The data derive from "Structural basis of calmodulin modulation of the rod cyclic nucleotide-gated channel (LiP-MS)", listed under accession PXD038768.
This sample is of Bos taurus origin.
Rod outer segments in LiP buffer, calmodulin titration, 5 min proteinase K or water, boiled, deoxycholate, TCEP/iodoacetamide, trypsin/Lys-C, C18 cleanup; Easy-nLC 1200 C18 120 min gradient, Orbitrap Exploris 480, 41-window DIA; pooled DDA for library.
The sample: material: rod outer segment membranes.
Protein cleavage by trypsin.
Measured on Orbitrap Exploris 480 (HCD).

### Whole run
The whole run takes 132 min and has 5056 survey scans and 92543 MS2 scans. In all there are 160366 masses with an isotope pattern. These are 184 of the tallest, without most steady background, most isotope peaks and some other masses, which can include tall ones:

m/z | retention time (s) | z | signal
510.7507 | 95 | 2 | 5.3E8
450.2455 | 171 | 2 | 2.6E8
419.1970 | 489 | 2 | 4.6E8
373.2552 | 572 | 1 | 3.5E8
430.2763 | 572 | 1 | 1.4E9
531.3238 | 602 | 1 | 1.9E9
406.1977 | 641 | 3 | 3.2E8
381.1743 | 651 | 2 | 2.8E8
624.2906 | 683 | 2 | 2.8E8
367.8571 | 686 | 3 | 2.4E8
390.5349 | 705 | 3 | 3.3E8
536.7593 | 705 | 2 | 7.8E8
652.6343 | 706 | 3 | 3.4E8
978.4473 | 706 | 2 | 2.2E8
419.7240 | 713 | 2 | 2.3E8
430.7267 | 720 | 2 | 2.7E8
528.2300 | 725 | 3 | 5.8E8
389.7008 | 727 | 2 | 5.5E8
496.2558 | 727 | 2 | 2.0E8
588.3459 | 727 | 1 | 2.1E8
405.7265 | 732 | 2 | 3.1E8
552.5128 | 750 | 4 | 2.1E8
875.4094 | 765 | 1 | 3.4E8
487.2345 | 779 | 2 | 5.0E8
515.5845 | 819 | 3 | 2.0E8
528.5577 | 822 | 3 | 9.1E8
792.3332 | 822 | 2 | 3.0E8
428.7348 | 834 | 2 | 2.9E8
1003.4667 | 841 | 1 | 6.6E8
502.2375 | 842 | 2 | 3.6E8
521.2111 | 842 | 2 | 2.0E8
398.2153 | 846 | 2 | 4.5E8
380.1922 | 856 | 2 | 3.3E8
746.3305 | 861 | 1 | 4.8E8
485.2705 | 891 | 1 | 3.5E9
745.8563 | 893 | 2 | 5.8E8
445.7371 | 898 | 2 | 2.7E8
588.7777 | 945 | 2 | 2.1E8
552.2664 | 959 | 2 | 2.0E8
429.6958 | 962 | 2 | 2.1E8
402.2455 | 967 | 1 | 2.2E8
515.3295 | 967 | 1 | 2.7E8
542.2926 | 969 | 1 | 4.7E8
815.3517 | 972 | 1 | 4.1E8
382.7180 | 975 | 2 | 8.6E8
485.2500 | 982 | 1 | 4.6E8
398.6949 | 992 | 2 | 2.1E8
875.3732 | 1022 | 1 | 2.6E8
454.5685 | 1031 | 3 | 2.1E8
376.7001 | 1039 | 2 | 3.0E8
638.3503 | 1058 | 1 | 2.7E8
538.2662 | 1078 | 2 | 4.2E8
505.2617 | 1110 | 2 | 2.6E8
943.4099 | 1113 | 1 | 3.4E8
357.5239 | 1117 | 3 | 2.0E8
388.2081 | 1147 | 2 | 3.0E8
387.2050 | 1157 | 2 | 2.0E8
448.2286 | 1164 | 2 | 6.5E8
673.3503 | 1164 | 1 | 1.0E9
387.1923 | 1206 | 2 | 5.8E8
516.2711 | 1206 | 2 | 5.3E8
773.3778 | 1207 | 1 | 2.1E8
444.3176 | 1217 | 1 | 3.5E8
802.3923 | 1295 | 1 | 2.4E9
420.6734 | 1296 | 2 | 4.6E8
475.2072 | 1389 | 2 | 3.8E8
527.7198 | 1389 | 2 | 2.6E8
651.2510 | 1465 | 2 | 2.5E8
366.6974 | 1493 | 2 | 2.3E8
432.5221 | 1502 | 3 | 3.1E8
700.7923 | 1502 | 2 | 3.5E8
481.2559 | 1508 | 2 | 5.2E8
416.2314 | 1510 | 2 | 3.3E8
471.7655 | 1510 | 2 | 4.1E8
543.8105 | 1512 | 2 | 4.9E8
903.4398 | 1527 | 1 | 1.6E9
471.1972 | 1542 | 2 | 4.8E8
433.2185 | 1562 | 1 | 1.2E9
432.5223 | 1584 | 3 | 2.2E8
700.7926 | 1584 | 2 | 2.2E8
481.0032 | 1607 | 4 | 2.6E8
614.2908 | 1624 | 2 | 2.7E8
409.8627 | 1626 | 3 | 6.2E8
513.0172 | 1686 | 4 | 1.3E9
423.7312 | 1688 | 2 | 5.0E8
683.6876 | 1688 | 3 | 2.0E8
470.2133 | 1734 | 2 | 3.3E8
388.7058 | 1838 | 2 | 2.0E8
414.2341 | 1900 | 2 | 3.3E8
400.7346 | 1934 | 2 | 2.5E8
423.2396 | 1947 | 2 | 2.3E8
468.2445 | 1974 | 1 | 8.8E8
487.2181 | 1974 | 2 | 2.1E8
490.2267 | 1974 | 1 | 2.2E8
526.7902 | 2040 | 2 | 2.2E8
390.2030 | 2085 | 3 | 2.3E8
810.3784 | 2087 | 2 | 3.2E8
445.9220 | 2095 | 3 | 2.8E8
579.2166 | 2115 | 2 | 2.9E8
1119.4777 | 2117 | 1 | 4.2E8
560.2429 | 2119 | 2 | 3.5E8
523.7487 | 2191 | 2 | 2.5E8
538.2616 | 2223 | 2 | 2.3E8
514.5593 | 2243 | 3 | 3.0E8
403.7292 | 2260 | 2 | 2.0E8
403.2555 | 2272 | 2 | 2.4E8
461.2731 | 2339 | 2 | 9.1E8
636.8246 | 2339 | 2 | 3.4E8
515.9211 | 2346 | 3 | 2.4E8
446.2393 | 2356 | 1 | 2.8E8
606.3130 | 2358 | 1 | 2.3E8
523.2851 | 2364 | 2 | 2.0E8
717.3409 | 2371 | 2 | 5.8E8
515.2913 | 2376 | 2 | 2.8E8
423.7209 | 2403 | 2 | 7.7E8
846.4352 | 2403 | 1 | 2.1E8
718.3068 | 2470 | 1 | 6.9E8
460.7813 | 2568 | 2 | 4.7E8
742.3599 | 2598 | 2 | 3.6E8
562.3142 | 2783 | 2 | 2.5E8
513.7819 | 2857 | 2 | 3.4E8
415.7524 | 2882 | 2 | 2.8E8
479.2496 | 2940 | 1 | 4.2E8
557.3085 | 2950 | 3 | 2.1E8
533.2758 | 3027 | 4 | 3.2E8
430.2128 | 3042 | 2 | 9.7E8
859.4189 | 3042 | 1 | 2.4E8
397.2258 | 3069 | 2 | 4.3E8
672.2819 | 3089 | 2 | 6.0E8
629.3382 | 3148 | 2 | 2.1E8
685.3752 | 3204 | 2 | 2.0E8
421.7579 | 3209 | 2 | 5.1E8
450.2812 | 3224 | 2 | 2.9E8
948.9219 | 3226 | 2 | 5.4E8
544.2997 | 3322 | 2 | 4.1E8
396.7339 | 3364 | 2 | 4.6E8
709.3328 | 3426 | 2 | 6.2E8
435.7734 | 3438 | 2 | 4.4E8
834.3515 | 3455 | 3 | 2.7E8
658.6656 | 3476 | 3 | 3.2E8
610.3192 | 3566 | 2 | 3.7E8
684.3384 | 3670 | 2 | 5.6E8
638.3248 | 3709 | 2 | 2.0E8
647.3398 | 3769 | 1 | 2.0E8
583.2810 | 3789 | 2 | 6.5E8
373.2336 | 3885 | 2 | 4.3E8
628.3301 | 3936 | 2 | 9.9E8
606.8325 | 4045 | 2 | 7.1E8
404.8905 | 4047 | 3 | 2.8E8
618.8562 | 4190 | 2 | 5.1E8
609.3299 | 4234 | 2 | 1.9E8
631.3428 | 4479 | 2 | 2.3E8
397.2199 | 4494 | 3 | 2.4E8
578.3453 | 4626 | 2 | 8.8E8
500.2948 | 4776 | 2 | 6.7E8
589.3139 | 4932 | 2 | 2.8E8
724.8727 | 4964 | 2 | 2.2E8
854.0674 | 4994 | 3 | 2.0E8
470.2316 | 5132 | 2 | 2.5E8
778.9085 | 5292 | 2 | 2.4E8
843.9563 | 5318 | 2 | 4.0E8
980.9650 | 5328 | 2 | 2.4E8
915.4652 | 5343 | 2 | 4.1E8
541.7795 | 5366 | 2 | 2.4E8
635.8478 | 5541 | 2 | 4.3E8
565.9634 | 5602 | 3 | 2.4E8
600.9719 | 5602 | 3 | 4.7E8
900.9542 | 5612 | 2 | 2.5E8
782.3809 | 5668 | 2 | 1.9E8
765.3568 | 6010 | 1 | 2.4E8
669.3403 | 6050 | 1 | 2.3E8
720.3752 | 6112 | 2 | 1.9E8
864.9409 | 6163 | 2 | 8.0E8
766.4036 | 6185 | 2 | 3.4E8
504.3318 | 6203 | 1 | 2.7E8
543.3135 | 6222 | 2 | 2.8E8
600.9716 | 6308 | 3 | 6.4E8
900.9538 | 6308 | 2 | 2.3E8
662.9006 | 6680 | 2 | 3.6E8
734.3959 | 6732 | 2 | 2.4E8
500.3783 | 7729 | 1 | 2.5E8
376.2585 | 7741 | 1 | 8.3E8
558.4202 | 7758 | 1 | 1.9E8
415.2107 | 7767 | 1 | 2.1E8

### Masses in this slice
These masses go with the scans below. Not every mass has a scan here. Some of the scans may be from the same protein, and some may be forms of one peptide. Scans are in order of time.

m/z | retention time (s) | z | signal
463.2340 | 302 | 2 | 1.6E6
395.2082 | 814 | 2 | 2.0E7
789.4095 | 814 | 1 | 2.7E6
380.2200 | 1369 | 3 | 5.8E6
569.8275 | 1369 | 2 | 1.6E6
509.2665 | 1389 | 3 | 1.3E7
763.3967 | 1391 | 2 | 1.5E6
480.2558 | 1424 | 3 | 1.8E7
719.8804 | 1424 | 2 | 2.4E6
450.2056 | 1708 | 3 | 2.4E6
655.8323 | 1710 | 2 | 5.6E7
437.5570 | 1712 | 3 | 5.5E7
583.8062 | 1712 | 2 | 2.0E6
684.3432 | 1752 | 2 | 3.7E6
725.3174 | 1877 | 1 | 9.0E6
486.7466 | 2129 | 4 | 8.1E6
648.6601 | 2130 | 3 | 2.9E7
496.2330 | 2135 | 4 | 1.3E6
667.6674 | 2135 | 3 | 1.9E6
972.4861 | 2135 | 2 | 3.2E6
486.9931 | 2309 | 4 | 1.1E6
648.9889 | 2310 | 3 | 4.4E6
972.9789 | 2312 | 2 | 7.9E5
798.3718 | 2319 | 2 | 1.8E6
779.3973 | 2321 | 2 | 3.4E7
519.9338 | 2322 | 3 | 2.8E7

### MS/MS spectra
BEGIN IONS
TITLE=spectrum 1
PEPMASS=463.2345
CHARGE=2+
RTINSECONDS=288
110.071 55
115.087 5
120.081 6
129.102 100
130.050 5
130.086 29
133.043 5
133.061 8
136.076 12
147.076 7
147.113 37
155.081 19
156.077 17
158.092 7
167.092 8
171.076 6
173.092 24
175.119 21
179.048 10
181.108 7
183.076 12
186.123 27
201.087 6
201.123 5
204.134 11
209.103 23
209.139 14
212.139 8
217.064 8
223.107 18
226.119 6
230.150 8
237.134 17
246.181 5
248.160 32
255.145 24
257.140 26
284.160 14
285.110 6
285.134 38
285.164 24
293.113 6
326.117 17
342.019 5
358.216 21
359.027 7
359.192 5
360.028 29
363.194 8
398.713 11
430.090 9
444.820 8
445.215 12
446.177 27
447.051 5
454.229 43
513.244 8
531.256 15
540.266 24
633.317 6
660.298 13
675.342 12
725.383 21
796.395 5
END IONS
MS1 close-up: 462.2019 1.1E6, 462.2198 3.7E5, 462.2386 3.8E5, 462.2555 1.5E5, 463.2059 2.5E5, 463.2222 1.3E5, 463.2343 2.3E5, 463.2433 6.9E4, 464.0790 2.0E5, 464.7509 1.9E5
Best candidate: EAGKYETK
Probability correct: 99%
Annotation: 129.102 (y1-H2O); 130.086 (y1-NH3); 136.076 (Imm-Y); 147.113 (y1); 173.092 (a2); 183.076 (b2-H2O); 201.087 (b2); 230.150 (y2-H2O); 248.160 (y2); 359.192 (y3-H2O); 363.194 (y6++); 398.713 (y7++); 454.229 (precursor-H2O++); 531.256 (b5-H2O); 540.266 (y4); 660.298 (b6-H2O); 725.383 (y6)

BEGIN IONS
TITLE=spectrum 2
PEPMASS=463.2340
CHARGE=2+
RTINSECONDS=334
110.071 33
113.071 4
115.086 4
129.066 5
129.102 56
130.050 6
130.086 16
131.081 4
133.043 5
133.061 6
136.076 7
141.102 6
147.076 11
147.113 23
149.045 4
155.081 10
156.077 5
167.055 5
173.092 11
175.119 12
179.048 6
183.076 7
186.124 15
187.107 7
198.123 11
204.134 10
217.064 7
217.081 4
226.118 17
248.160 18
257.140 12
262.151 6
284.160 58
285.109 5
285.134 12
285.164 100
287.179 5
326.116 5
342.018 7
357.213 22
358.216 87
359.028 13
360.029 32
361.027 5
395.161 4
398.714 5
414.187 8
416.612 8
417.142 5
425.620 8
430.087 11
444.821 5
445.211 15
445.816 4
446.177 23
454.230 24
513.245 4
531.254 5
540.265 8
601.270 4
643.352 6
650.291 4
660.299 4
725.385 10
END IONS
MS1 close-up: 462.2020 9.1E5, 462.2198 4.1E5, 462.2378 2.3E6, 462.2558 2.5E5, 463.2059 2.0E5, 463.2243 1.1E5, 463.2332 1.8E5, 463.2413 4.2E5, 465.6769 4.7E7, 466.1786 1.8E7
Same precursor as scan 1. The peaks in common include scan 1's y1, y2, y4, y6 and y7++.
Best candidate: EAGKYETK
Probability correct: 90%
Annotation: 129.102 (y1-H2O); 130.086 (y1-NH3); 136.076 (Imm-Y); 147.113 (y1); 173.092 (a2); 183.076 (b2-H2O); 248.160 (y2); 398.714 (y7++); 454.230 (precursor-H2O++); 531.254 (b5-H2O); 540.265 (y4); 660.299 (b6-H2O); 725.385 (y6)

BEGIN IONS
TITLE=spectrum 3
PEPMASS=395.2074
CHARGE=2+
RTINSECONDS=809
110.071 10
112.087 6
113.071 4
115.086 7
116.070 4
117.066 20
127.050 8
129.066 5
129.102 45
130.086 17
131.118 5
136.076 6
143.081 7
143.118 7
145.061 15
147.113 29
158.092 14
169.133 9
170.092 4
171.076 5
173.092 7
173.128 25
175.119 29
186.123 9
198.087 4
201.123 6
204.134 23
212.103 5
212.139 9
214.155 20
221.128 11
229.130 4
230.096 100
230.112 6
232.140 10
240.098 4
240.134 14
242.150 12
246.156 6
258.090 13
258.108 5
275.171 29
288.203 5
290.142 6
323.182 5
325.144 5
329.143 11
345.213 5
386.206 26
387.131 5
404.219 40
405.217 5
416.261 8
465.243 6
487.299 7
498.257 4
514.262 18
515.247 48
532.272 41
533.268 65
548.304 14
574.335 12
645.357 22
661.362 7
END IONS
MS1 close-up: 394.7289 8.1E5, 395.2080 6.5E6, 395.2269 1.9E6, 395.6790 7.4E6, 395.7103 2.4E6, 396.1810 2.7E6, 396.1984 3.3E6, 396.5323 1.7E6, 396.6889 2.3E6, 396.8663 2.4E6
Best candidate: GSLQEAGK
Probability correct: 99%
Annotation: 117.066 (a2); 127.050 (b2-H2O); 129.102 (y1-H2O); 130.086 (y1-NH3); 145.061 (b2); 147.113 (y1); 186.123 (y2-H2O); 204.134 (y2); 240.098 (EAG-H2O internal); 240.134 (b3-H2O); 258.108 (EAG internal); 275.171 (y3); 323.182 (y6++); 329.143 (QEA internal); 386.206 (b4); 514.262 (y5-H2O); 515.247 (b5); 532.272 (y5); 645.357 (y6)

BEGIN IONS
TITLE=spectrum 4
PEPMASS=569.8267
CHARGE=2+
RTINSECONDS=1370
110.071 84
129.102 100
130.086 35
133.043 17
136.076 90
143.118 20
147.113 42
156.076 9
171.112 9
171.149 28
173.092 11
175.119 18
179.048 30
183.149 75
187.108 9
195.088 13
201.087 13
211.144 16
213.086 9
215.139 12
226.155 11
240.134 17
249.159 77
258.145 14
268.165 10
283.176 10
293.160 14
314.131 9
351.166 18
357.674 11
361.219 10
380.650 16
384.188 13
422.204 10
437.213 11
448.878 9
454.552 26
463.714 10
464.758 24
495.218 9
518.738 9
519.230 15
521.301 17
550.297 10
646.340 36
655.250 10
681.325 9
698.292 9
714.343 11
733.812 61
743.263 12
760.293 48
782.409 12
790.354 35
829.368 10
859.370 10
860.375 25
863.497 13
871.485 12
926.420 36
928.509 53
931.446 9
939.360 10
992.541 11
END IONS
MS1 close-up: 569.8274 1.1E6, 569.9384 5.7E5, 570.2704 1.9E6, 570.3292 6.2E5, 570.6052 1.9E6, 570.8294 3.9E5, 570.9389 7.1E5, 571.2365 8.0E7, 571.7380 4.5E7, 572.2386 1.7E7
Best candidate: PIGPKPTTAEK
Probability correct: 99%
Annotation: 129.102 (y1-H2O); 130.086 (y1-NH3); 147.113 (y1); 183.149 (a2); 211.144 (b2); 258.145 (y2-H2O); 268.165 (b3); 283.176 (GPK internal); 464.758 (y9++); 521.301 (y10++); 646.340 (y6); 863.497 (b9); 871.485 (y8); 928.509 (y9); 992.541 (b10)

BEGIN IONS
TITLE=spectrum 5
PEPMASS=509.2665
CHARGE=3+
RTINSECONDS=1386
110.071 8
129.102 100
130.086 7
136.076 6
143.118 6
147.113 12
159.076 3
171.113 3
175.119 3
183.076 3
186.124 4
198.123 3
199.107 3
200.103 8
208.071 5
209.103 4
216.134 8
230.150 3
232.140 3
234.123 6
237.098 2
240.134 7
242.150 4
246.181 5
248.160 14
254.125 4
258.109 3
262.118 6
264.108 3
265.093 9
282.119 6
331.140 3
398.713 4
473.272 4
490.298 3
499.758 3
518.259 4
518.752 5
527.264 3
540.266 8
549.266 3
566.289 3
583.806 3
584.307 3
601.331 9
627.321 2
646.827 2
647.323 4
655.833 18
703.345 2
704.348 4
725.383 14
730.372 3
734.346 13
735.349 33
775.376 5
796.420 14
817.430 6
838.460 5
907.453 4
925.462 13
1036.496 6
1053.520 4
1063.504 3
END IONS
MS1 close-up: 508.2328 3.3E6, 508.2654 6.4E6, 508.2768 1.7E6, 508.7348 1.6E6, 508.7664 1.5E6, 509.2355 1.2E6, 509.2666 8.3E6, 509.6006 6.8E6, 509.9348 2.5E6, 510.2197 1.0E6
Against scan 1, this peptide measures about 600.32 Da heavier. The peaks in common include that scan's y1, y2, y4, y6 and y7++.
Best candidate: SKGSLQEAGKYETK
Probability correct: 99%
Annotation: 129.102 (y1-H2O); 130.086 (y1-NH3); 136.076 (Imm-Y); 147.113 (y1); 186.124 (KG internal); 198.123 (b2-H2O); 199.107 (b2-NH3); 216.134 (b2); 230.150 (y2-H2O); 242.150 (LQ internal); 248.160 (y2); 258.109 (QE internal); 398.713 (y7++); 473.272 (b5); 518.259 (y9-H2O++); 518.752 (y9-NH3++); 527.264 (y9++); 540.266 (y4); 566.289 (b11-H2O++); 583.806 (y10++); 584.307 (b6-NH3); 601.331 (b6); 627.321 (y11++); 646.827 (y12-H2O++); 647.323 (y12-NH3++); 655.833 (y12++); 725.383 (y6); 730.372 (b7); 796.420 (y7); 907.453 (y8-H2O); 925.462 (y8); 1036.496 (y9-NH3); 1053.520 (y9)

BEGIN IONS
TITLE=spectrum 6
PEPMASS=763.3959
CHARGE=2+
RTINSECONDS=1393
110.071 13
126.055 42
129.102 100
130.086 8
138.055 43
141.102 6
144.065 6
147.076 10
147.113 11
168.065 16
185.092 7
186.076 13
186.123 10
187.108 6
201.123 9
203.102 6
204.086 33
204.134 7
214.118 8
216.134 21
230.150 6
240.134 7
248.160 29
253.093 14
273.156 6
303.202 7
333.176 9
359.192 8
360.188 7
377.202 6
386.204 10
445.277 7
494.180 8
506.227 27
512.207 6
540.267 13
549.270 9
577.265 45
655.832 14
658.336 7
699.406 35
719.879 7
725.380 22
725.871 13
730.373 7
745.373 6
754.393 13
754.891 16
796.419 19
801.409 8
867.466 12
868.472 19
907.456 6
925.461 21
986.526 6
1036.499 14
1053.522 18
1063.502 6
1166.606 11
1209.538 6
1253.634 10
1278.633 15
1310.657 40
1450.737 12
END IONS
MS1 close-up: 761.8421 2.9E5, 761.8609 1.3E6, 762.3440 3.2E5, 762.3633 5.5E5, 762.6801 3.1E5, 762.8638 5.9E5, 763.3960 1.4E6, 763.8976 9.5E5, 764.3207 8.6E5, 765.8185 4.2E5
The same neutral mass as scan 5, at another charge and at about the same time. Shared peaks include that scan's y1, y2, y4, y6, y7, y8, y9 and y12++.
Best candidate: SKGSLQEAGKYETK
Probability correct: 99%
Annotation: 129.102 (y1-H2O); 130.086 (y1-NH3); 147.113 (y1); 216.134 (b2); 230.150 (y2-H2O); 248.160 (y2); 273.156 (b3); 359.192 (y3-H2O); 360.188 (b4); 377.202 (y3); 386.204 (GSLQ internal); 540.267 (y4); 655.832 (y12++); 719.879 (y13++); 725.380 (y6); 730.373 (b7); 754.393 (precursor-H2O++); 754.891 (precursor-H2O++ iso1); 796.419 (y7); 801.409 (b8); 907.456 (y8-H2O); 925.461 (y8); 986.526 (b10); 1036.499 (y9-NH3); 1053.522 (y9); 1166.606 (y10); 1253.634 (y11); 1278.633 (b12); 1310.657 (y12)

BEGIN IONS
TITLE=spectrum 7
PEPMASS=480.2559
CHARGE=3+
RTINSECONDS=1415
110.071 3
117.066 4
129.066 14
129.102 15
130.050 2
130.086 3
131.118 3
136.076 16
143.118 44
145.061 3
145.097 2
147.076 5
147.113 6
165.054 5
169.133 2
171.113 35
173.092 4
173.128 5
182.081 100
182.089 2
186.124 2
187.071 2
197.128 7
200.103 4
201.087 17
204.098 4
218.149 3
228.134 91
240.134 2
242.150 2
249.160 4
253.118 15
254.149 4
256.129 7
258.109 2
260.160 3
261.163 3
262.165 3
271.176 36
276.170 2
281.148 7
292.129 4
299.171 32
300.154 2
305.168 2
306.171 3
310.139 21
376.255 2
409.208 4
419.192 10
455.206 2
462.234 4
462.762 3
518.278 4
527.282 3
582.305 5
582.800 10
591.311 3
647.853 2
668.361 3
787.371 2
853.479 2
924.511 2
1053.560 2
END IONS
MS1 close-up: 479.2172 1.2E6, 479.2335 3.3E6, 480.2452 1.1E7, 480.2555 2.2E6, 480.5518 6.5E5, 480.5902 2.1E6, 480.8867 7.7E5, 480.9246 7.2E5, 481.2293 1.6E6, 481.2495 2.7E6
Relative to scan 3, this peptide measures about 649.35 Da heavier. Recurring here: that scan's b2 and y1. Shifted by that mass, divided by the ion's charge: that scan's y2 to 853.479 (y7 here), y3 to 924.511 (y8 here), y6++ to 647.853 (y11++ here).
Best candidate: GSLQEAGKYETKK
Probability correct: 90%
Annotation: 117.066 (a2); 129.102 (y1-H2O); 130.086 (y1-NH3); 136.076 (Imm-Y); 145.061 (b2); 147.113 (y1); 240.134 (b3-H2O); 376.255 (y3); 462.762 (y8++); 518.278 (y9-H2O++); 527.282 (y9++); 582.305 (y10-H2O++); 582.800 (y10-NH3++); 591.311 (y10++); 647.853 (y11++); 668.361 (y5); 853.479 (y7); 924.511 (y8); 1053.560 (y9)

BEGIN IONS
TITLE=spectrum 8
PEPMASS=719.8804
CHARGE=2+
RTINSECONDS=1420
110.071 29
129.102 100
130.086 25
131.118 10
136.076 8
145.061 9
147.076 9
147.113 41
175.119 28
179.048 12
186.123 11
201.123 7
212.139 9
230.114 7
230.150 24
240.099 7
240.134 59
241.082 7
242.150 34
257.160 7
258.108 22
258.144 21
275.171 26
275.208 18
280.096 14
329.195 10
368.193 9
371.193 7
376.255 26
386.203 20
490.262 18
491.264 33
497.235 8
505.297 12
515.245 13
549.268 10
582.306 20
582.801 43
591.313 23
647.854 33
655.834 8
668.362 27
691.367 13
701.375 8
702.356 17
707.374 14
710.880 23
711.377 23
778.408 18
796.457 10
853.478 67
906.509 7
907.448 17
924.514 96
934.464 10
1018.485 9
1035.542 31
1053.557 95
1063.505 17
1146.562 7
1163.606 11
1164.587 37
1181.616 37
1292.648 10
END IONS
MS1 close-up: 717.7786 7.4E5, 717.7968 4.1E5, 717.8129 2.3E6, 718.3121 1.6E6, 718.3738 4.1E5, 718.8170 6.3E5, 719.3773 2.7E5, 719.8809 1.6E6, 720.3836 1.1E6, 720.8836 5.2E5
Same neutral mass as scan 7, in a different charge state and at about the same time. Shared peaks include scan 7's y1, y3, y5, y7, y8, y9, y10++ and y11++.
Best candidate: GSLQEAGKYETKK
Probability correct: 99%
Annotation: 129.102 (y1-H2O); 130.086 (y1-NH3); 136.076 (Imm-Y); 145.061 (b2); 147.113 (y1); 186.123 (GK internal); 201.123 (SL internal); 230.114 (QE-CO internal); 230.150 (a3); 240.099 (QE-H2O internal); 240.134 (b3-H2O); 242.150 (LQ internal); 257.160 (AGK internal); 258.108 (QE internal); 258.144 (b3); 275.208 (y2); 368.193 (b4-H2O); 371.193 (LQE internal); 376.255 (y3); 386.203 (b4); 497.235 (b5-H2O); 505.297 (y4); 515.245 (b5); 582.306 (y10-H2O++); 582.801 (y10-NH3++); 591.313 (y10++); 647.854 (y11++); 668.362 (y5); 691.367 (y12++); 710.880 (precursor-H2O++); 711.377 (precursor-H2O++ iso1); 796.457 (y6); 853.478 (y7); 906.509 (y8-H2O); 924.514 (y8); 934.464 (b9); 1035.542 (y9-H2O); 1053.557 (y9); 1063.505 (b10); 1163.606 (y10-H2O); 1164.587 (y10-NH3); 1181.616 (y10); 1292.648 (b12)

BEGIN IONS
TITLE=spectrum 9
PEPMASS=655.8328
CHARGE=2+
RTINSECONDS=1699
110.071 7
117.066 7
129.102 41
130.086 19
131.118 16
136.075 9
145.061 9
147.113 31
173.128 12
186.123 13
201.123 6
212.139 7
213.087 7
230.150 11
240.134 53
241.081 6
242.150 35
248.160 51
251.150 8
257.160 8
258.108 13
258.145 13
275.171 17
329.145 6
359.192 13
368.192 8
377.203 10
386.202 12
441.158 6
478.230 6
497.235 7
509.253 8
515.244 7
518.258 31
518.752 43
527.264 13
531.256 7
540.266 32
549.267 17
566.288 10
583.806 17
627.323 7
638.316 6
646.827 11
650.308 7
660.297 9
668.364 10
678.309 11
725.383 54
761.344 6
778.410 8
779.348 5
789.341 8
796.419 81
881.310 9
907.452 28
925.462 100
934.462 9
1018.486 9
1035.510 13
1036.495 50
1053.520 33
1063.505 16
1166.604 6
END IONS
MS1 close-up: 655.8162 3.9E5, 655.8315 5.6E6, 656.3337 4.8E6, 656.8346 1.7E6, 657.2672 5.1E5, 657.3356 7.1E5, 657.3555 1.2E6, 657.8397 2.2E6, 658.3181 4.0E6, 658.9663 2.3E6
Relative to scan 7, the neutral mass is about 128.09 Da lighter. Shared peaks include scan 7's b2 and y1. Moved by the same mass: scan 7's y3 to 248.160 (y2 here), y5 to 540.266 (y4 here), y7 to 725.383 (y6 here), y8 to 796.419 (y7 here), y9 to 925.462 (y8 here).
Best candidate: GSLQEAGKYETK
Probability correct: 99%
Annotation: 117.066 (a2); 129.102 (y1-H2O); 130.086 (y1-NH3); 136.075 (Imm-Y); 145.061 (b2); 147.113 (y1); 173.128 (SL-CO internal); 186.123 (GK internal); 201.123 (SL internal); 230.150 (a3); 240.134 (b3-H2O); 242.150 (LQ internal); 248.160 (y2); 257.160 (AGK internal); 258.108 (QE internal); 258.145 (b3); 329.145 (QEA internal); 359.192 (y3-H2O); 368.192 (b4-H2O); 377.203 (y3); 386.202 (b4); 478.230 (GKYE internal); 497.235 (b5-H2O); 515.244 (b5); 518.258 (y9-H2O++); 518.752 (y9-NH3++); 527.264 (y9++); 540.266 (y4); 583.806 (y10++); 627.323 (y11++); 646.827 (precursor-H2O++); 668.364 (y5); 725.383 (y6); 778.410 (y7-H2O); 796.419 (y7); 907.452 (y8-H2O); 925.462 (y8); 934.462 (b9); 1035.510 (y9-H2O); 1036.495 (y9-NH3); 1053.520 (y9); 1063.505 (b10); 1166.604 (y10)

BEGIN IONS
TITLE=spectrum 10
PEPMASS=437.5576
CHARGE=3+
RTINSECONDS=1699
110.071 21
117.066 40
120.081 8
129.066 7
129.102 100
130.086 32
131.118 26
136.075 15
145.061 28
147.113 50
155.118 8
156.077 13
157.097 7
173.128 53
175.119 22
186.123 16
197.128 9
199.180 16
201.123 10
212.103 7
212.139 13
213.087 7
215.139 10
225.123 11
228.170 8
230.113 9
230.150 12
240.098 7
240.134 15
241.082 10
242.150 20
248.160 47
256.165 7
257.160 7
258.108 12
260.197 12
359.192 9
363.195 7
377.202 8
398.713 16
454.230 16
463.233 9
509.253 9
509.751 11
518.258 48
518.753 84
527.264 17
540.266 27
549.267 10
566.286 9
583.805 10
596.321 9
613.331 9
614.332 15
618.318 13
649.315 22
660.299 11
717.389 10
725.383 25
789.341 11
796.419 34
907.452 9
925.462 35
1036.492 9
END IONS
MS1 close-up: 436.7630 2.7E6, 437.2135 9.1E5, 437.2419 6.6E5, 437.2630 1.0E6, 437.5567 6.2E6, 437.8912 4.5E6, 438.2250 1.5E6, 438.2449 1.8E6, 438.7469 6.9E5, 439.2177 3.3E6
Same neutral mass as scan 9, at another charge and at about the same time. Recurring here: that scan's y2, y3, y4, y6, y7, y8, y9++ and y10++.
Best candidate: GSLQEAGKYETK
Probability correct: 99%
Annotation: 117.066 (a2); 129.066 (AG internal); 129.102 (y1-H2O); 130.086 (y1-NH3); 136.075 (Imm-Y); 145.061 (b2); 147.113 (y1); 173.128 (SL-CO internal); 186.123 (GK internal); 201.123 (SL internal); 230.113 (QE-CO internal); 230.150 (a3); 240.098 (QE-H2O internal); 240.134 (b3-H2O); 242.150 (LQ internal); 248.160 (y2); 257.160 (AGK internal); 258.108 (QE internal); 359.192 (y3-H2O); 363.195 (y6++); 377.202 (y3); 398.713 (y7++); 454.230 (y8-H2O++); 463.233 (y8++); 518.258 (y9-H2O++); 518.753 (y9-NH3++); 527.264 (y9++); 540.266 (y4); 583.805 (y10++); 618.318 (y11-H2O++); 725.383 (y6); 796.419 (y7); 907.452 (y8-H2O); 925.462 (y8); 1036.492 (y9-NH3)

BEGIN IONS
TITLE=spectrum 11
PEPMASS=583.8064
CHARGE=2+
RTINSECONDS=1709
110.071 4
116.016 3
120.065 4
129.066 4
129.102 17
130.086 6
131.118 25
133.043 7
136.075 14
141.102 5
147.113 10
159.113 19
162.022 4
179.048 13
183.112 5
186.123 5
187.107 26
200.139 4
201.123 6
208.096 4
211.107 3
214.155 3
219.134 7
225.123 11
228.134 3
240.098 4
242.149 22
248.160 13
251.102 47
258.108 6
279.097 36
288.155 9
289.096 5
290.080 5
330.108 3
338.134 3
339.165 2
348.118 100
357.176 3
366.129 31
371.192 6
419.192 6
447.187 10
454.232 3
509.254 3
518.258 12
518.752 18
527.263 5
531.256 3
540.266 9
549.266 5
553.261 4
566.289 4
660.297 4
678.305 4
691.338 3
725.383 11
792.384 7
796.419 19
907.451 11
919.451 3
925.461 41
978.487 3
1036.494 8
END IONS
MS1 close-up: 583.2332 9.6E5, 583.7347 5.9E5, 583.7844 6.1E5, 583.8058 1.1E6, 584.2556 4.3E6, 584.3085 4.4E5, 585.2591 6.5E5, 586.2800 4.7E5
Relative to scan 10, the neutral mass is about 144.05 Da lighter. The two peak together, so the shorter may have broken off the longer in the ion source. Shared peaks include that scan's y1, y2, y4, y6, y7, y8 and y9++.
Best candidate: LQEAGKYETK
Probability correct: 99%
Annotation: 129.102 (y1-H2O); 130.086 (y1-NH3); 136.075 (Imm-Y); 147.113 (y1); 214.155 (a2); 225.123 (b2-NH3); 240.098 (EAG-H2O internal); 242.149 (b2); 248.160 (y2); 258.108 (EAG internal); 371.192 (b3); 454.232 (y8-H2O++); 518.258 (y9-H2O++); 518.752 (y9-NH3++); 527.263 (y9++); 540.266 (y4); 725.383 (y6); 796.419 (y7); 907.451 (y8-H2O); 919.451 (b8); 925.461 (y8); 1036.494 (y9-NH3)

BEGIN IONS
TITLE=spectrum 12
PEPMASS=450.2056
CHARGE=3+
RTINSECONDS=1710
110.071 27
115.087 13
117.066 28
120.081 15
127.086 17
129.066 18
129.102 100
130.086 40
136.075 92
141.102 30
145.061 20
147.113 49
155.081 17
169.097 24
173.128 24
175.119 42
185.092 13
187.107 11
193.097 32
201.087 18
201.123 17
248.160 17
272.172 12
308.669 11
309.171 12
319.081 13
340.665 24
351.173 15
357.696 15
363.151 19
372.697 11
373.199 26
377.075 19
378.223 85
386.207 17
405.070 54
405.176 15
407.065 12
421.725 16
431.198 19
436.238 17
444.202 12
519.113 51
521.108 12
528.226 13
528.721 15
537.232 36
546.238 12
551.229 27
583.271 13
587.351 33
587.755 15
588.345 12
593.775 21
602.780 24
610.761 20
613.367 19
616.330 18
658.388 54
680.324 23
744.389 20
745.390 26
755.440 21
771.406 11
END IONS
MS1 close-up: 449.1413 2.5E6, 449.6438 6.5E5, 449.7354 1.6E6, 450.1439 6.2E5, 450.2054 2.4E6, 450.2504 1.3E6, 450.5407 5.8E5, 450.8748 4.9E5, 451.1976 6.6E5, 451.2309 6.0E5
Relative to scan 9, this peptide measures about 37.94 Da heavier. Recurring here: scan 9's b2, b4, y1 and y2. Shifted by that mass, divided by the ion's charge: that scan's y9++ to 546.238, y10++ to 602.780.
Best candidate: GSLQEAGKYETK, carrying a calcium ion in place of two protons (+37.947 Da) at an undetermined site
Probability correct: 90%
Annotation: 117.066 (a2); 129.102 (y1-H2O); 130.086 (y1-NH3); 136.075 (Imm-Y); 145.061 (b2); 147.113 (y1); 248.160 (y2); 386.207 (b4); 431.198 (y11+++); 444.202 (precursor-H2O+++); 537.232 (y9-H2O++); 546.238 (y9++); 551.229 (b10++); 593.775 (y10-H2O++); 602.780 (y10++); 771.406 (b8)

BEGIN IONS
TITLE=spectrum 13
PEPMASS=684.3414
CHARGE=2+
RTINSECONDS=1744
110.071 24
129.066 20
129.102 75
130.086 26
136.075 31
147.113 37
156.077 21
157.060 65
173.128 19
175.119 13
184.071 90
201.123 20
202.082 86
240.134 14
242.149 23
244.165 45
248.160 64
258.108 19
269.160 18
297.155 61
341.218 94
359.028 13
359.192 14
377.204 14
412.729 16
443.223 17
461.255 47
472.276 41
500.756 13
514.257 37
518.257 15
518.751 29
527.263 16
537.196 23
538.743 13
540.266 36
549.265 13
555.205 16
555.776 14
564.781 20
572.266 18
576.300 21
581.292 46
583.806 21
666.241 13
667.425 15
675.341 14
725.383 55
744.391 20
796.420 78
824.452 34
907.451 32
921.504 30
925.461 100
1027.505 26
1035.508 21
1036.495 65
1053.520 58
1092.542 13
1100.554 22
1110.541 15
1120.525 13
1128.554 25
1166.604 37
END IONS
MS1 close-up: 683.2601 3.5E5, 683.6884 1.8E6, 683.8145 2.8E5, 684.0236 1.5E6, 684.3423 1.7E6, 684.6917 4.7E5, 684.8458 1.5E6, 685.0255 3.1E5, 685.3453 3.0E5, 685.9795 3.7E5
Against scan 9, the neutral mass is about 57.02 Da heavier. Shared peaks include that scan's y4, y6, y7, y8, y9, y9++, y10 and y10++. Shifted by that mass: that scan's b2 to 202.082, b4 to 443.223, b5 to 572.266, b10 to 1120.525.
Best candidate: (+57.02)-GSLQEAGKYETK
Probability correct: 75%
Annotation: 129.066 (AG internal); 129.102 (y1-H2O); 130.086 (y1-NH3); 136.075 (Imm-Y); 147.113 (y1); 173.128 (SL-CO internal); 184.071 (b2-H2O); 201.123 (SL internal); 202.082 (b2); 242.149 (LQ internal); 248.160 (y2); 258.108 (QE internal); 297.155 (b3-H2O); 359.192 (y3-H2O); 377.204 (y3); 443.223 (b4); 518.257 (y9-H2O++); 518.751 (y9-NH3++); 527.263 (y9++); 540.266 (y4); 572.266 (b5); 583.806 (y10++); 675.341 (precursor-H2O++); 725.383 (y6); 796.420 (y7); 907.451 (y8-H2O); 925.461 (y8); 1035.508 (y9-H2O); 1036.495 (y9-NH3); 1053.520 (y9); 1120.525 (b10); 1166.604 (y10)

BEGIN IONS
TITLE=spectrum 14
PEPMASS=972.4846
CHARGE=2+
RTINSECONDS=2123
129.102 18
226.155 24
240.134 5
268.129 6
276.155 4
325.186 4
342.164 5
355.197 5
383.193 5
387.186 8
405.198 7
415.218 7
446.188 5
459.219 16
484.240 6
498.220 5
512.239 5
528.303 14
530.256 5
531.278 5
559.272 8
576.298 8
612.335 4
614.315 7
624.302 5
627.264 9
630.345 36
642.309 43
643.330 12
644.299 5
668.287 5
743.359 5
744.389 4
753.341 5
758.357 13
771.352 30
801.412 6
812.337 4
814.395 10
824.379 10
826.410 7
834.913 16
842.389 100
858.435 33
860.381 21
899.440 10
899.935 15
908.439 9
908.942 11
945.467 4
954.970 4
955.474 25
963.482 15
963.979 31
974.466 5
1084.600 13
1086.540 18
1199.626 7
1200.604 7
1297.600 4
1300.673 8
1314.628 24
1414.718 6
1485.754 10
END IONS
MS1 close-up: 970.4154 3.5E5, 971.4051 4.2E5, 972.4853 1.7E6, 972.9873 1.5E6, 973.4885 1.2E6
Best candidate: KGASDANTDLIGGNPKEEK
Probability correct: 99%
Annotation: 129.102 (y1-H2O); 226.155 (PK internal); 240.134 (b3-NH3); 276.155 (y2); 355.197 (PKE internal); 387.186 (y3-H2O); 405.198 (y3); 459.219 (b5); 484.240 (PKEE internal); 530.256 (b6); 612.335 (y5-H2O); 630.345 (y5); 644.299 (b7); 744.389 (y6); 801.412 (y7); 834.913 (b17++); 858.435 (y8); 860.381 (b9); 899.440 (b18++); 899.935 (b18++ iso1); 908.439 (y18++); 908.942 (y18++ iso1); 963.482 (precursor-H2O++); 963.979 (precursor-NH3++); 1084.600 (y10); 1086.540 (b11); 1199.626 (y11); 1297.600 (b14-NH3); 1300.673 (y12); 1314.628 (b14); 1414.718 (y13); 1485.754 (y14)

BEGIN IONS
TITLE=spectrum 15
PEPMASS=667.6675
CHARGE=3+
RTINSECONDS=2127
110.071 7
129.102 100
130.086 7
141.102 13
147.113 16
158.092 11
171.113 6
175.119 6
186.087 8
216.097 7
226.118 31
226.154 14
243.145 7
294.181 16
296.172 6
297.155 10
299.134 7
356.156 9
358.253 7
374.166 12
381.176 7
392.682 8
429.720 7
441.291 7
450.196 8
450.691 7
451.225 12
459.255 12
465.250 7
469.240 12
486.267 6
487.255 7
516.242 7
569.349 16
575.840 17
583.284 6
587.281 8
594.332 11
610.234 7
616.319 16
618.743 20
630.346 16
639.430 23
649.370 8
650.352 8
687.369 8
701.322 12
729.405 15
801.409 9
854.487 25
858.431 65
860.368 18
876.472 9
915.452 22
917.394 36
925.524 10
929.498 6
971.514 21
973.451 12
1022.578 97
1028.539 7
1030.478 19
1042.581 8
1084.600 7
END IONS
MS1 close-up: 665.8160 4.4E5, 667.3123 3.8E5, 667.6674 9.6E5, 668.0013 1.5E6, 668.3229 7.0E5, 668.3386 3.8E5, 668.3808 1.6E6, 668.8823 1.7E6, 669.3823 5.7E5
Best candidate: (+57.02)-KGASDANTDLIGGNPKEEK
Probability correct: 25%
Other candidates: K(+57.02)GASDANTDLIGGNPKEEK 15%
Annotation for the leading candidate: 129.102 (y1-H2O); 130.086 (y1-NH3); 147.113 (y1); 216.097 (GAS internal); 226.118 (b2-NH3); 243.145 (b2); 296.172 (b3-H2O); 297.155 (b3-NH3); 392.682 (b8-H2O++); 429.720 (y8++); 450.196 (b9-H2O++); 450.691 (b9-NH3++); 469.240 (NPKE internal); 516.242 (b5); 587.281 (b6); 630.346 (y5); 701.322 (b7); 801.409 (y7); 858.431 (y8); 917.394 (b9); 971.514 (y9); 1030.478 (b10); 1084.600 (y10)

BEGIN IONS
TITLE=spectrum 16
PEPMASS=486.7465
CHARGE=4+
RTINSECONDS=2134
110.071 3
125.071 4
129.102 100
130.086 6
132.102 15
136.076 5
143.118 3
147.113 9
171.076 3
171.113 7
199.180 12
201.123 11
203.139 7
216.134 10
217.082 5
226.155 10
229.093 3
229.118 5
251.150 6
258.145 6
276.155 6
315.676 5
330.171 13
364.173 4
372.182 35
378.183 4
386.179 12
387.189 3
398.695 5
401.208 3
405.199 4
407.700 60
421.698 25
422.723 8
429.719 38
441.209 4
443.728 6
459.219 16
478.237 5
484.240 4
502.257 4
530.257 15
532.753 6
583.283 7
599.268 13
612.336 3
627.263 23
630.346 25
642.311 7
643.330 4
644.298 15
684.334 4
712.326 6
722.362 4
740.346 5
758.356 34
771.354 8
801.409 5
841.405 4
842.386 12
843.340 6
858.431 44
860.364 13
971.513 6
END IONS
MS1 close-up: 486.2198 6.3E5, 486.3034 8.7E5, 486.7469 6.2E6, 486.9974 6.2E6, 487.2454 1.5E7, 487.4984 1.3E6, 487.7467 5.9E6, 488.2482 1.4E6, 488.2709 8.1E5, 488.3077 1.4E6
The same neutral mass as scan 14, in a different charge state and at about the same time. Shared peaks include that scan's b5, b6, b7, y2, y3, y5, y7 and y8.
Best candidate: KGASDANTDLIGGNPKEEK
Probability correct: 99%
Annotation: 129.102 (y1-H2O); 130.086 (y1-NH3); 147.113 (y1); 229.093 (GGN internal); 258.145 (y2-H2O); 276.155 (y2); 315.676 (y5++); 364.173 (b8-H2O++); 387.189 (y3-H2O); 401.208 (y7++); 405.199 (y3); 429.719 (y8++); 441.209 (b5-H2O); 459.219 (b5); 484.240 (PKEE internal); 530.257 (b6); 612.336 (y5-H2O); 630.346 (y5); 644.298 (b7); 801.409 (y7); 841.405 (y8-NH3); 843.340 (b9-NH3); 858.431 (y8); 971.513 (y9)

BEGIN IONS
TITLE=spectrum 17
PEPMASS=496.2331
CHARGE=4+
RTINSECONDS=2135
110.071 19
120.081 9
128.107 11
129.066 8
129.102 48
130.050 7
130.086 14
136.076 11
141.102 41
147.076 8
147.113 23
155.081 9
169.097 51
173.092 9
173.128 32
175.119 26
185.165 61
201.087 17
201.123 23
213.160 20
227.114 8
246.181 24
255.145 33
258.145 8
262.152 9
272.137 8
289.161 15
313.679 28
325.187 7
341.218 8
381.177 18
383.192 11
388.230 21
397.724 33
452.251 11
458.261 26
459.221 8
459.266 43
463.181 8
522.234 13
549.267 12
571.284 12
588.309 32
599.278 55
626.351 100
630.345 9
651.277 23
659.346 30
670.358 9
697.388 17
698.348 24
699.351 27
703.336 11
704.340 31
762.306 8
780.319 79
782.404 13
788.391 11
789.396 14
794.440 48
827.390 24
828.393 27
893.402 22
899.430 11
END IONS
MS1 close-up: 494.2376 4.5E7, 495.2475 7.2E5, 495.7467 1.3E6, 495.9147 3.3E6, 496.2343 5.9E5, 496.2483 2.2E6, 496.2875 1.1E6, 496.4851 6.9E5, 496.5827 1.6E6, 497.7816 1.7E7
Best candidate: KGASDANTDLIGGNPKEEK + a calcium ion in place of two protons (+37.947 Da) (site open)
Probability correct: 40%
Annotation: 120.081 (b3-H2O++); 129.102 (y1-H2O); 130.086 (y1-NH3); 147.113 (y1); 169.097 (b2-NH3); 258.145 (y2-H2O); 459.221 (b5); 630.345 (y5)

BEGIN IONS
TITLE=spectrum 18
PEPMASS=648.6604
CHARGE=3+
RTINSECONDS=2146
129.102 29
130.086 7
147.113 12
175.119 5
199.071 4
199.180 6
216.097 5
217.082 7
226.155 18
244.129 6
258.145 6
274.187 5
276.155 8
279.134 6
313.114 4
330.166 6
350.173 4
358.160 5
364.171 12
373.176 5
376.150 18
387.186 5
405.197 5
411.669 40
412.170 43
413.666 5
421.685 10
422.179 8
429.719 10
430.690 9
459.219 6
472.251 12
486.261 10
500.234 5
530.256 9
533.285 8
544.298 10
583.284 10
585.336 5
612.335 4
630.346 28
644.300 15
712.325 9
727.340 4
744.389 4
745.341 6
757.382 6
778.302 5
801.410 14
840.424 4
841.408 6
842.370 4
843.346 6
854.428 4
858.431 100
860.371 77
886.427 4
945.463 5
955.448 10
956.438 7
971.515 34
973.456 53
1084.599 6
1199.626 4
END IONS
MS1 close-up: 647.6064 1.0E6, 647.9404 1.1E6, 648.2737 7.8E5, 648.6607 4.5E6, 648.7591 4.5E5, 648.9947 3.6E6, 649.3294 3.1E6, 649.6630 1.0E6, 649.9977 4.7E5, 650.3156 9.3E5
The same neutral mass as scan 16, in a different charge state and at about the same time. The peaks in common include scan 16's y1, y2, y3, y5, y7, y8, y8++ and y9.
Best candidate: KGASDANTDLIGGNPKEEK
Probability correct: 99%
Annotation: 129.102 (y1-H2O); 130.086 (y1-NH3); 147.113 (y1); 199.071 (TD-H2O internal); 216.097 (NT internal); 217.082 (TD internal); 226.155 (PK internal); 258.145 (y2-H2O); 276.155 (y2); 330.166 (TDL internal); 364.171 (b8-H2O++); 373.176 (b8++); 387.186 (y3-H2O); 405.197 (y3); 421.685 (b9-H2O++); 422.179 (b9-NH3++); 429.719 (y8++); 430.690 (b9++); 459.219 (b5); 486.261 (y9++); 530.256 (b6); 612.335 (y5-H2O); 630.346 (y5); 644.300 (b7); 727.340 (b8-H2O); 744.389 (y6); 745.341 (b8); 801.410 (y7); 840.424 (y8-H2O); 841.408 (y8-NH3); 842.370 (b9-H2O); 843.346 (b9-NH3); 858.431 (y8); 860.371 (b9); 945.463 (a10); 955.448 (b10-H2O); 956.438 (b10-NH3); 971.515 (y9); 973.456 (b10); 1084.599 (y10); 1199.626 (y11)

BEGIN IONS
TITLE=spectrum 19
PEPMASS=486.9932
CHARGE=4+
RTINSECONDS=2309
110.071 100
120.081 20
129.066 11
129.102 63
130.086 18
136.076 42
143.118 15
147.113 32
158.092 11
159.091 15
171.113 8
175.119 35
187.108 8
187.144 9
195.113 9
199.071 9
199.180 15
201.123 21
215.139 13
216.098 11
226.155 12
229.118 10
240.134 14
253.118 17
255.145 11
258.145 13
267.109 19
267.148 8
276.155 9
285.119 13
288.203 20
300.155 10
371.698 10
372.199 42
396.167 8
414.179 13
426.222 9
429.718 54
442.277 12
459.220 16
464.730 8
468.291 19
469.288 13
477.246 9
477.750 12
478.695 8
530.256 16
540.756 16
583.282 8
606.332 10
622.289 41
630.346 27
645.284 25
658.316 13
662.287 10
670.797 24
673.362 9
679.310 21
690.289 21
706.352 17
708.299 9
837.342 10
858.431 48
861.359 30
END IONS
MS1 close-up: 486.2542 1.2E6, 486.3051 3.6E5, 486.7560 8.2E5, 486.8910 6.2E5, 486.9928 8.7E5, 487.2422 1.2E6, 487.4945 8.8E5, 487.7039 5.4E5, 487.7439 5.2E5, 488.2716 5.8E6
Relative to scan 18, this peptide measures about 0.98 Da heavier. Shared peaks include that scan's b5, b6, y1, y2, y5, y8 and y8++. Shifted by that mass: that scan's b7 to 645.284, b9 to 861.359.
Best candidate: KGASDAN(+0.98)TDLIGGNPKEEK
Probability correct: 98%
Annotation: 120.081 (b3-H2O++); 129.102 (y1-H2O); 130.086 (y1-NH3); 147.113 (y1); 216.098 (GAS internal); 240.134 (b3-NH3); 258.145 (y2-H2O); 267.148 (y4++); 276.155 (y2); 429.718 (y8++); 459.220 (b5); 477.750 (y9-NH3++); 530.256 (b6); 630.346 (y5); 645.284 (b7); 858.431 (y8); 861.359 (b9)

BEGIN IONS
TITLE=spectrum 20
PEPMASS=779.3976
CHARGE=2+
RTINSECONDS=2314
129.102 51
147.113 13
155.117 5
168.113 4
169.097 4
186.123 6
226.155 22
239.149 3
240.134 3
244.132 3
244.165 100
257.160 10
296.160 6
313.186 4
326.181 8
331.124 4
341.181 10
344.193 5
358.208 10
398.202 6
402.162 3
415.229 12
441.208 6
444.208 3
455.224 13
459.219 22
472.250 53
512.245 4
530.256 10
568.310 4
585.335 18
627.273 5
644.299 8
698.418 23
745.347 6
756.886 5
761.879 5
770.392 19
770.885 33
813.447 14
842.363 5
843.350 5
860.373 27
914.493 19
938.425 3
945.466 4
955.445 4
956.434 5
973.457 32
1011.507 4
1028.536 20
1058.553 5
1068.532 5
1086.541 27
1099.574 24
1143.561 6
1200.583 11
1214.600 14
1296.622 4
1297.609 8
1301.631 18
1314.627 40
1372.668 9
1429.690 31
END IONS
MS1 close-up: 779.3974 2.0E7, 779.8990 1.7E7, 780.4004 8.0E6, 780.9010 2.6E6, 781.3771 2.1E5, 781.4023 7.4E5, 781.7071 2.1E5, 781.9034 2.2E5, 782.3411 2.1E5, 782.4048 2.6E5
Compared with scan 14, this peptide measures about 386.17 Da lighter. Recurring here: that scan's b5, b6, b7, b9, b11 and b14. Moved by the same mass: that scan's y5 to 244.165 (y2 here), y6 to 358.208 (y3 here), y7 to 415.229 (y4 here), y8 to 472.250 (y5 here), y10 to 698.418 (y7 here).
Best candidate: KGASDANTDLIGGNPK
Probability correct: 99%
Annotation: 129.102 (y1-H2O); 147.113 (y1); 168.113 (b2-H2O); 169.097 (b2-NH3); 186.123 (b2); 226.155 (y2-H2O); 239.149 (b3-H2O); 240.134 (b3-NH3); 244.165 (y2); 257.160 (b3); 326.181 (b4-H2O); 331.124 (NTD internal); 341.181 (y3-NH3); 344.193 (b4); 358.208 (y3); 398.202 (y4-NH3); 402.162 (DANT internal); 415.229 (y4); 441.208 (b5-H2O); 444.208 (NTDL internal); 455.224 (y5-NH3); 459.219 (b5); 472.250 (y5); 512.245 (b6-H2O); 530.256 (b6); 568.310 (y6-NH3); 585.335 (y6); 627.273 (b7-NH3); 644.299 (b7); 698.418 (y7); 745.347 (b8); 770.392 (precursor-H2O++); 770.885 (precursor-NH3++); 813.447 (y8); 842.363 (b9-H2O); 843.350 (b9-NH3); 860.373 (b9); 914.493 (y9); 945.466 (a10); 955.445 (b10-H2O); 956.434 (b10-NH3); 973.457 (b10); 1011.507 (y10-NH3); 1028.536 (y10); 1058.553 (a11); 1068.532 (b11-H2O); 1086.541 (b11); 1099.574 (y11); 1143.561 (b12); 1200.583 (b13); 1214.600 (y12); 1296.622 (b14-H2O); 1297.609 (b14-NH3); 1301.631 (y13); 1314.627 (b14); 1372.668 (y14); 1429.690 (y15)

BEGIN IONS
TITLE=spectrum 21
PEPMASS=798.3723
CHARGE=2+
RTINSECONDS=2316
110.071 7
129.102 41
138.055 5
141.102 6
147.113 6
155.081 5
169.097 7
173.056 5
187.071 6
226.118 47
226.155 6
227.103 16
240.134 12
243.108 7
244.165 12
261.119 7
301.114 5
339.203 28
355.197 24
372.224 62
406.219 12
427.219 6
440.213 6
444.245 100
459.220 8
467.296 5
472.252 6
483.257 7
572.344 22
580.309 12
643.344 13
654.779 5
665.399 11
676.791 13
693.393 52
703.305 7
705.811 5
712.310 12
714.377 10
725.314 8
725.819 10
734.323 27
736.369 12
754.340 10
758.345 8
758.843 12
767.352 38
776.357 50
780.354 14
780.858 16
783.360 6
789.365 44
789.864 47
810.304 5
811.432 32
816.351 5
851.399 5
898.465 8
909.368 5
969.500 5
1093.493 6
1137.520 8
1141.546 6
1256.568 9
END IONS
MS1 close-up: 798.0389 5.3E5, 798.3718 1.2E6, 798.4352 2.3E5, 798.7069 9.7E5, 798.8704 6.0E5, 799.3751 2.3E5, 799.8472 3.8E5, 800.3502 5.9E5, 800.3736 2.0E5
Best candidate: KGASDANTDLIGGNPK with a calcium ion in place of two protons (+37.947 Da); the site is not settled
Probability correct: 40%
Annotation: 129.102 (y1-H2O); 147.113 (y1); 169.097 (b2-NH3); 226.155 (y2-H2O); 240.134 (b3-NH3); 244.165 (y2); 301.114 (DAN internal); 459.220 (b5); 472.252 (y5); 676.791 (b14++); 705.811 (y14++); 725.314 (b15++); 725.819 (b15++ iso1); 734.323 (y15++); 789.365 (precursor-H2O++); 789.864 (precursor-NH3++); 851.399 (y8); 1137.520 (y11)

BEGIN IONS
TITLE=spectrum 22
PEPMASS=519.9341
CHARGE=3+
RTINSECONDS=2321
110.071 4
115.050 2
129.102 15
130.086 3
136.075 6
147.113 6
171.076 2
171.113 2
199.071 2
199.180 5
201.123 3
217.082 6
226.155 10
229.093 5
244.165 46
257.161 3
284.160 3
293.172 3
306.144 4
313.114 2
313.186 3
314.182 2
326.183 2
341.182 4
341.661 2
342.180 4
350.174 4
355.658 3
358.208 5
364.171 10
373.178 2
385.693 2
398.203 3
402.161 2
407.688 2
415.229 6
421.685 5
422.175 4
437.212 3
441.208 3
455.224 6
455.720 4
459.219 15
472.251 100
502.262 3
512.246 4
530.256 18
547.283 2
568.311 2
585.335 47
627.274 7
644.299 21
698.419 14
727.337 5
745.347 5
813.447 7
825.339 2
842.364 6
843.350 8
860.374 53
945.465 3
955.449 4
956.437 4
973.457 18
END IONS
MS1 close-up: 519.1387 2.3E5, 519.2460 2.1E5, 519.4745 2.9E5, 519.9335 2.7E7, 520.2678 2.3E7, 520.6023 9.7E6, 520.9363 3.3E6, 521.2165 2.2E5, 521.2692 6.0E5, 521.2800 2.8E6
The same neutral mass as scan 20, in a different charge state and at about the same time. The peaks in common include scan 20's y1, y2, y3, y4, y5, y6, y7 and y8.
Best candidate: KGASDANTDLIGGNPK
Probability correct: 99%
Annotation: 115.050 (GG internal); 129.102 (y1-H2O); 130.086 (y1-NH3); 147.113 (y1); 171.113 (IG internal); 199.071 (TD-H2O internal); 217.082 (TD internal); 226.155 (y2-H2O); 229.093 (GGN internal); 244.165 (y2); 257.161 (b3); 293.172 (y6++); 326.183 (b4-H2O); 341.182 (y3-NH3); 342.180 (IGGN internal); 358.208 (y3); 364.171 (b8-H2O++); 373.178 (b8++); 398.203 (y4-NH3); 402.161 (DANT internal); 415.229 (y4); 421.685 (b9-H2O++); 422.175 (b9-NH3++); 441.208 (b5-H2O); 455.224 (y5-NH3); 459.219 (b5); 472.251 (y5); 502.262 (a6); 512.246 (b6-H2O); 530.256 (b6); 568.311 (y6-NH3); 585.335 (y6); 627.274 (b7-NH3); 644.299 (b7); 698.419 (y7); 727.337 (b8-H2O); 745.347 (b8); 813.447 (y8); 842.364 (b9-H2O); 843.350 (b9-NH3); 860.374 (b9); 945.465 (a10); 955.449 (b10-H2O); 956.437 (b10-NH3); 973.457 (b10)

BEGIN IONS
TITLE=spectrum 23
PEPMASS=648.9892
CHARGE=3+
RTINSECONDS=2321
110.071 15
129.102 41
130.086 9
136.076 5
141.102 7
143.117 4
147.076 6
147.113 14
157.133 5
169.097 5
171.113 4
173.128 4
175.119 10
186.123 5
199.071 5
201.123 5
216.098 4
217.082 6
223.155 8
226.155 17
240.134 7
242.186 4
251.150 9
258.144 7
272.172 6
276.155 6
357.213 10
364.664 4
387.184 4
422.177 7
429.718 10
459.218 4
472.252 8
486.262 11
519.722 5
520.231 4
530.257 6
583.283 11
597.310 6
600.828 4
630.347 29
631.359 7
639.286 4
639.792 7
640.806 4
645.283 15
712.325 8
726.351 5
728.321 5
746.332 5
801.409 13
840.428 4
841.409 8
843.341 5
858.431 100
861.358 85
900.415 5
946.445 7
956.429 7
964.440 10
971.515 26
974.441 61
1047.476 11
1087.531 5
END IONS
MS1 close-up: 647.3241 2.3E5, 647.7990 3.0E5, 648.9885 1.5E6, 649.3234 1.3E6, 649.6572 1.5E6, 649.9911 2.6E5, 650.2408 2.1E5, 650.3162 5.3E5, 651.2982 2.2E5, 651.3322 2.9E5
Same neutral mass as scan 19, in a different charge state and at about the same time. Recurring here: that scan's b6, b7, b9, y1, y2, y5, y8 and y8++.
Best candidate: KGASDAN(+0.98)TDLIGGNPKEEK
Probability correct: 99%
Annotation: 129.102 (y1-H2O); 130.086 (y1-NH3); 143.117 (IG-CO internal); 147.113 (y1); 169.097 (b2-NH3); 171.113 (IG internal); 186.123 (b2); 199.071 (N(+0.98)T-H2O internal); 216.098 (GAS internal); 217.082 (N(+0.98)T internal); 226.155 (PK internal); 240.134 (b3-NH3); 258.144 (y2-H2O); 276.155 (y2); 364.664 (b8-H2O++); 387.184 (y3-H2O); 422.177 (b9-H2O++); 429.718 (y8++); 459.218 (b5); 486.262 (y9++); 530.257 (b6); 630.347 (y5); 645.283 (b7); 728.321 (b8-H2O); 746.332 (b8); 801.409 (y7); 840.428 (y8-H2O); 841.409 (y8-NH3); 843.341 (b9-H2O); 858.431 (y8); 861.358 (b9); 900.415 (y18-NH3++); 946.445 (a10); 956.429 (b10-H2O); 971.515 (y9); 974.441 (b10); 1087.531 (b11)

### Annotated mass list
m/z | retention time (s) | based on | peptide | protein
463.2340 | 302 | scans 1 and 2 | EAGKYETK | SLC16A1
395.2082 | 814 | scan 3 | GSLQEAGK | SLC16A1
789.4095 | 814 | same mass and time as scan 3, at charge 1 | GSLQEAGK | SLC16A1
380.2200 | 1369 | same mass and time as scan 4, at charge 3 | PIGPKPTTAEK | SLC16A1
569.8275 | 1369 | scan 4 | PIGPKPTTAEK | SLC16A1
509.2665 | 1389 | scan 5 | SKGSLQEAGKYETK | SLC16A1
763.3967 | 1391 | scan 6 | SKGSLQEAGKYETK | SLC16A1
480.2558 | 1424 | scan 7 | GSLQEAGKYETKK | SLC16A1
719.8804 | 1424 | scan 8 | GSLQEAGKYETKK | SLC16A1
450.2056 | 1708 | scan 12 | GSLQEAGKYETK with a calcium ion in place of two protons (+37.947 Da); the site is not settled | SLC16A1
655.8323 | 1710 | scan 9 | GSLQEAGKYETK | SLC16A1
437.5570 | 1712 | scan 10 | GSLQEAGKYETK | SLC16A1
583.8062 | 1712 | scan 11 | LQEAGKYETK | SLC16A1
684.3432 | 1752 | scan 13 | (+57.02)-GSLQEAGKYETK (uncertain) | SLC16A1, if the peptide is right
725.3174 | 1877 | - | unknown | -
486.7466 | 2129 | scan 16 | KGASDANTDLIGGNPKEEK | SLC16A1
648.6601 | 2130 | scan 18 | KGASDANTDLIGGNPKEEK | SLC16A1
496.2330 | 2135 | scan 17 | KGASDANTDLIGGNPKEEK, carrying a calcium ion in place of two protons (+37.947 Da) at an undetermined site (only a guess) | SLC16A1, if the peptide is right
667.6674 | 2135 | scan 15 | (+57.02)-KGASDANTDLIGGNPKEEK (only a guess) | SLC16A1, if the peptide is right
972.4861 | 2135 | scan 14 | KGASDANTDLIGGNPKEEK | SLC16A1
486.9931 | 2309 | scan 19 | KGASDAN(+0.98)TDLIGGNPKEEK | SLC16A1
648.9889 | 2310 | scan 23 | KGASDAN(+0.98)TDLIGGNPKEEK | SLC16A1
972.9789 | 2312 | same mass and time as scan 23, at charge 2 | KGASDAN(+0.98)TDLIGGNPKEEK | SLC16A1
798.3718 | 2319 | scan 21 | KGASDANTDLIGGNPK plus a calcium ion in place of two protons (+37.947 Da), site not determined (only a guess) | SLC16A1, if the peptide is right
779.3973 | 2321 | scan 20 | KGASDANTDLIGGNPK | SLC16A1
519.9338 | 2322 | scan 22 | KGASDANTDLIGGNPK | SLC16A1

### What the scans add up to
- Scans 1, 2, 3, 4, 5, 6, 7, 8, 9, 10, 11, 12, 14, 16, 18, 19, 20, 22 and 23: 9 peptides of Monocarboxylate transporter 1 (SLC16A1, Q3MHW6). These scans cover residues 197-207 and 210-242 of its 501 residues. Scans 13, 15, 17 and 21 may belong here too.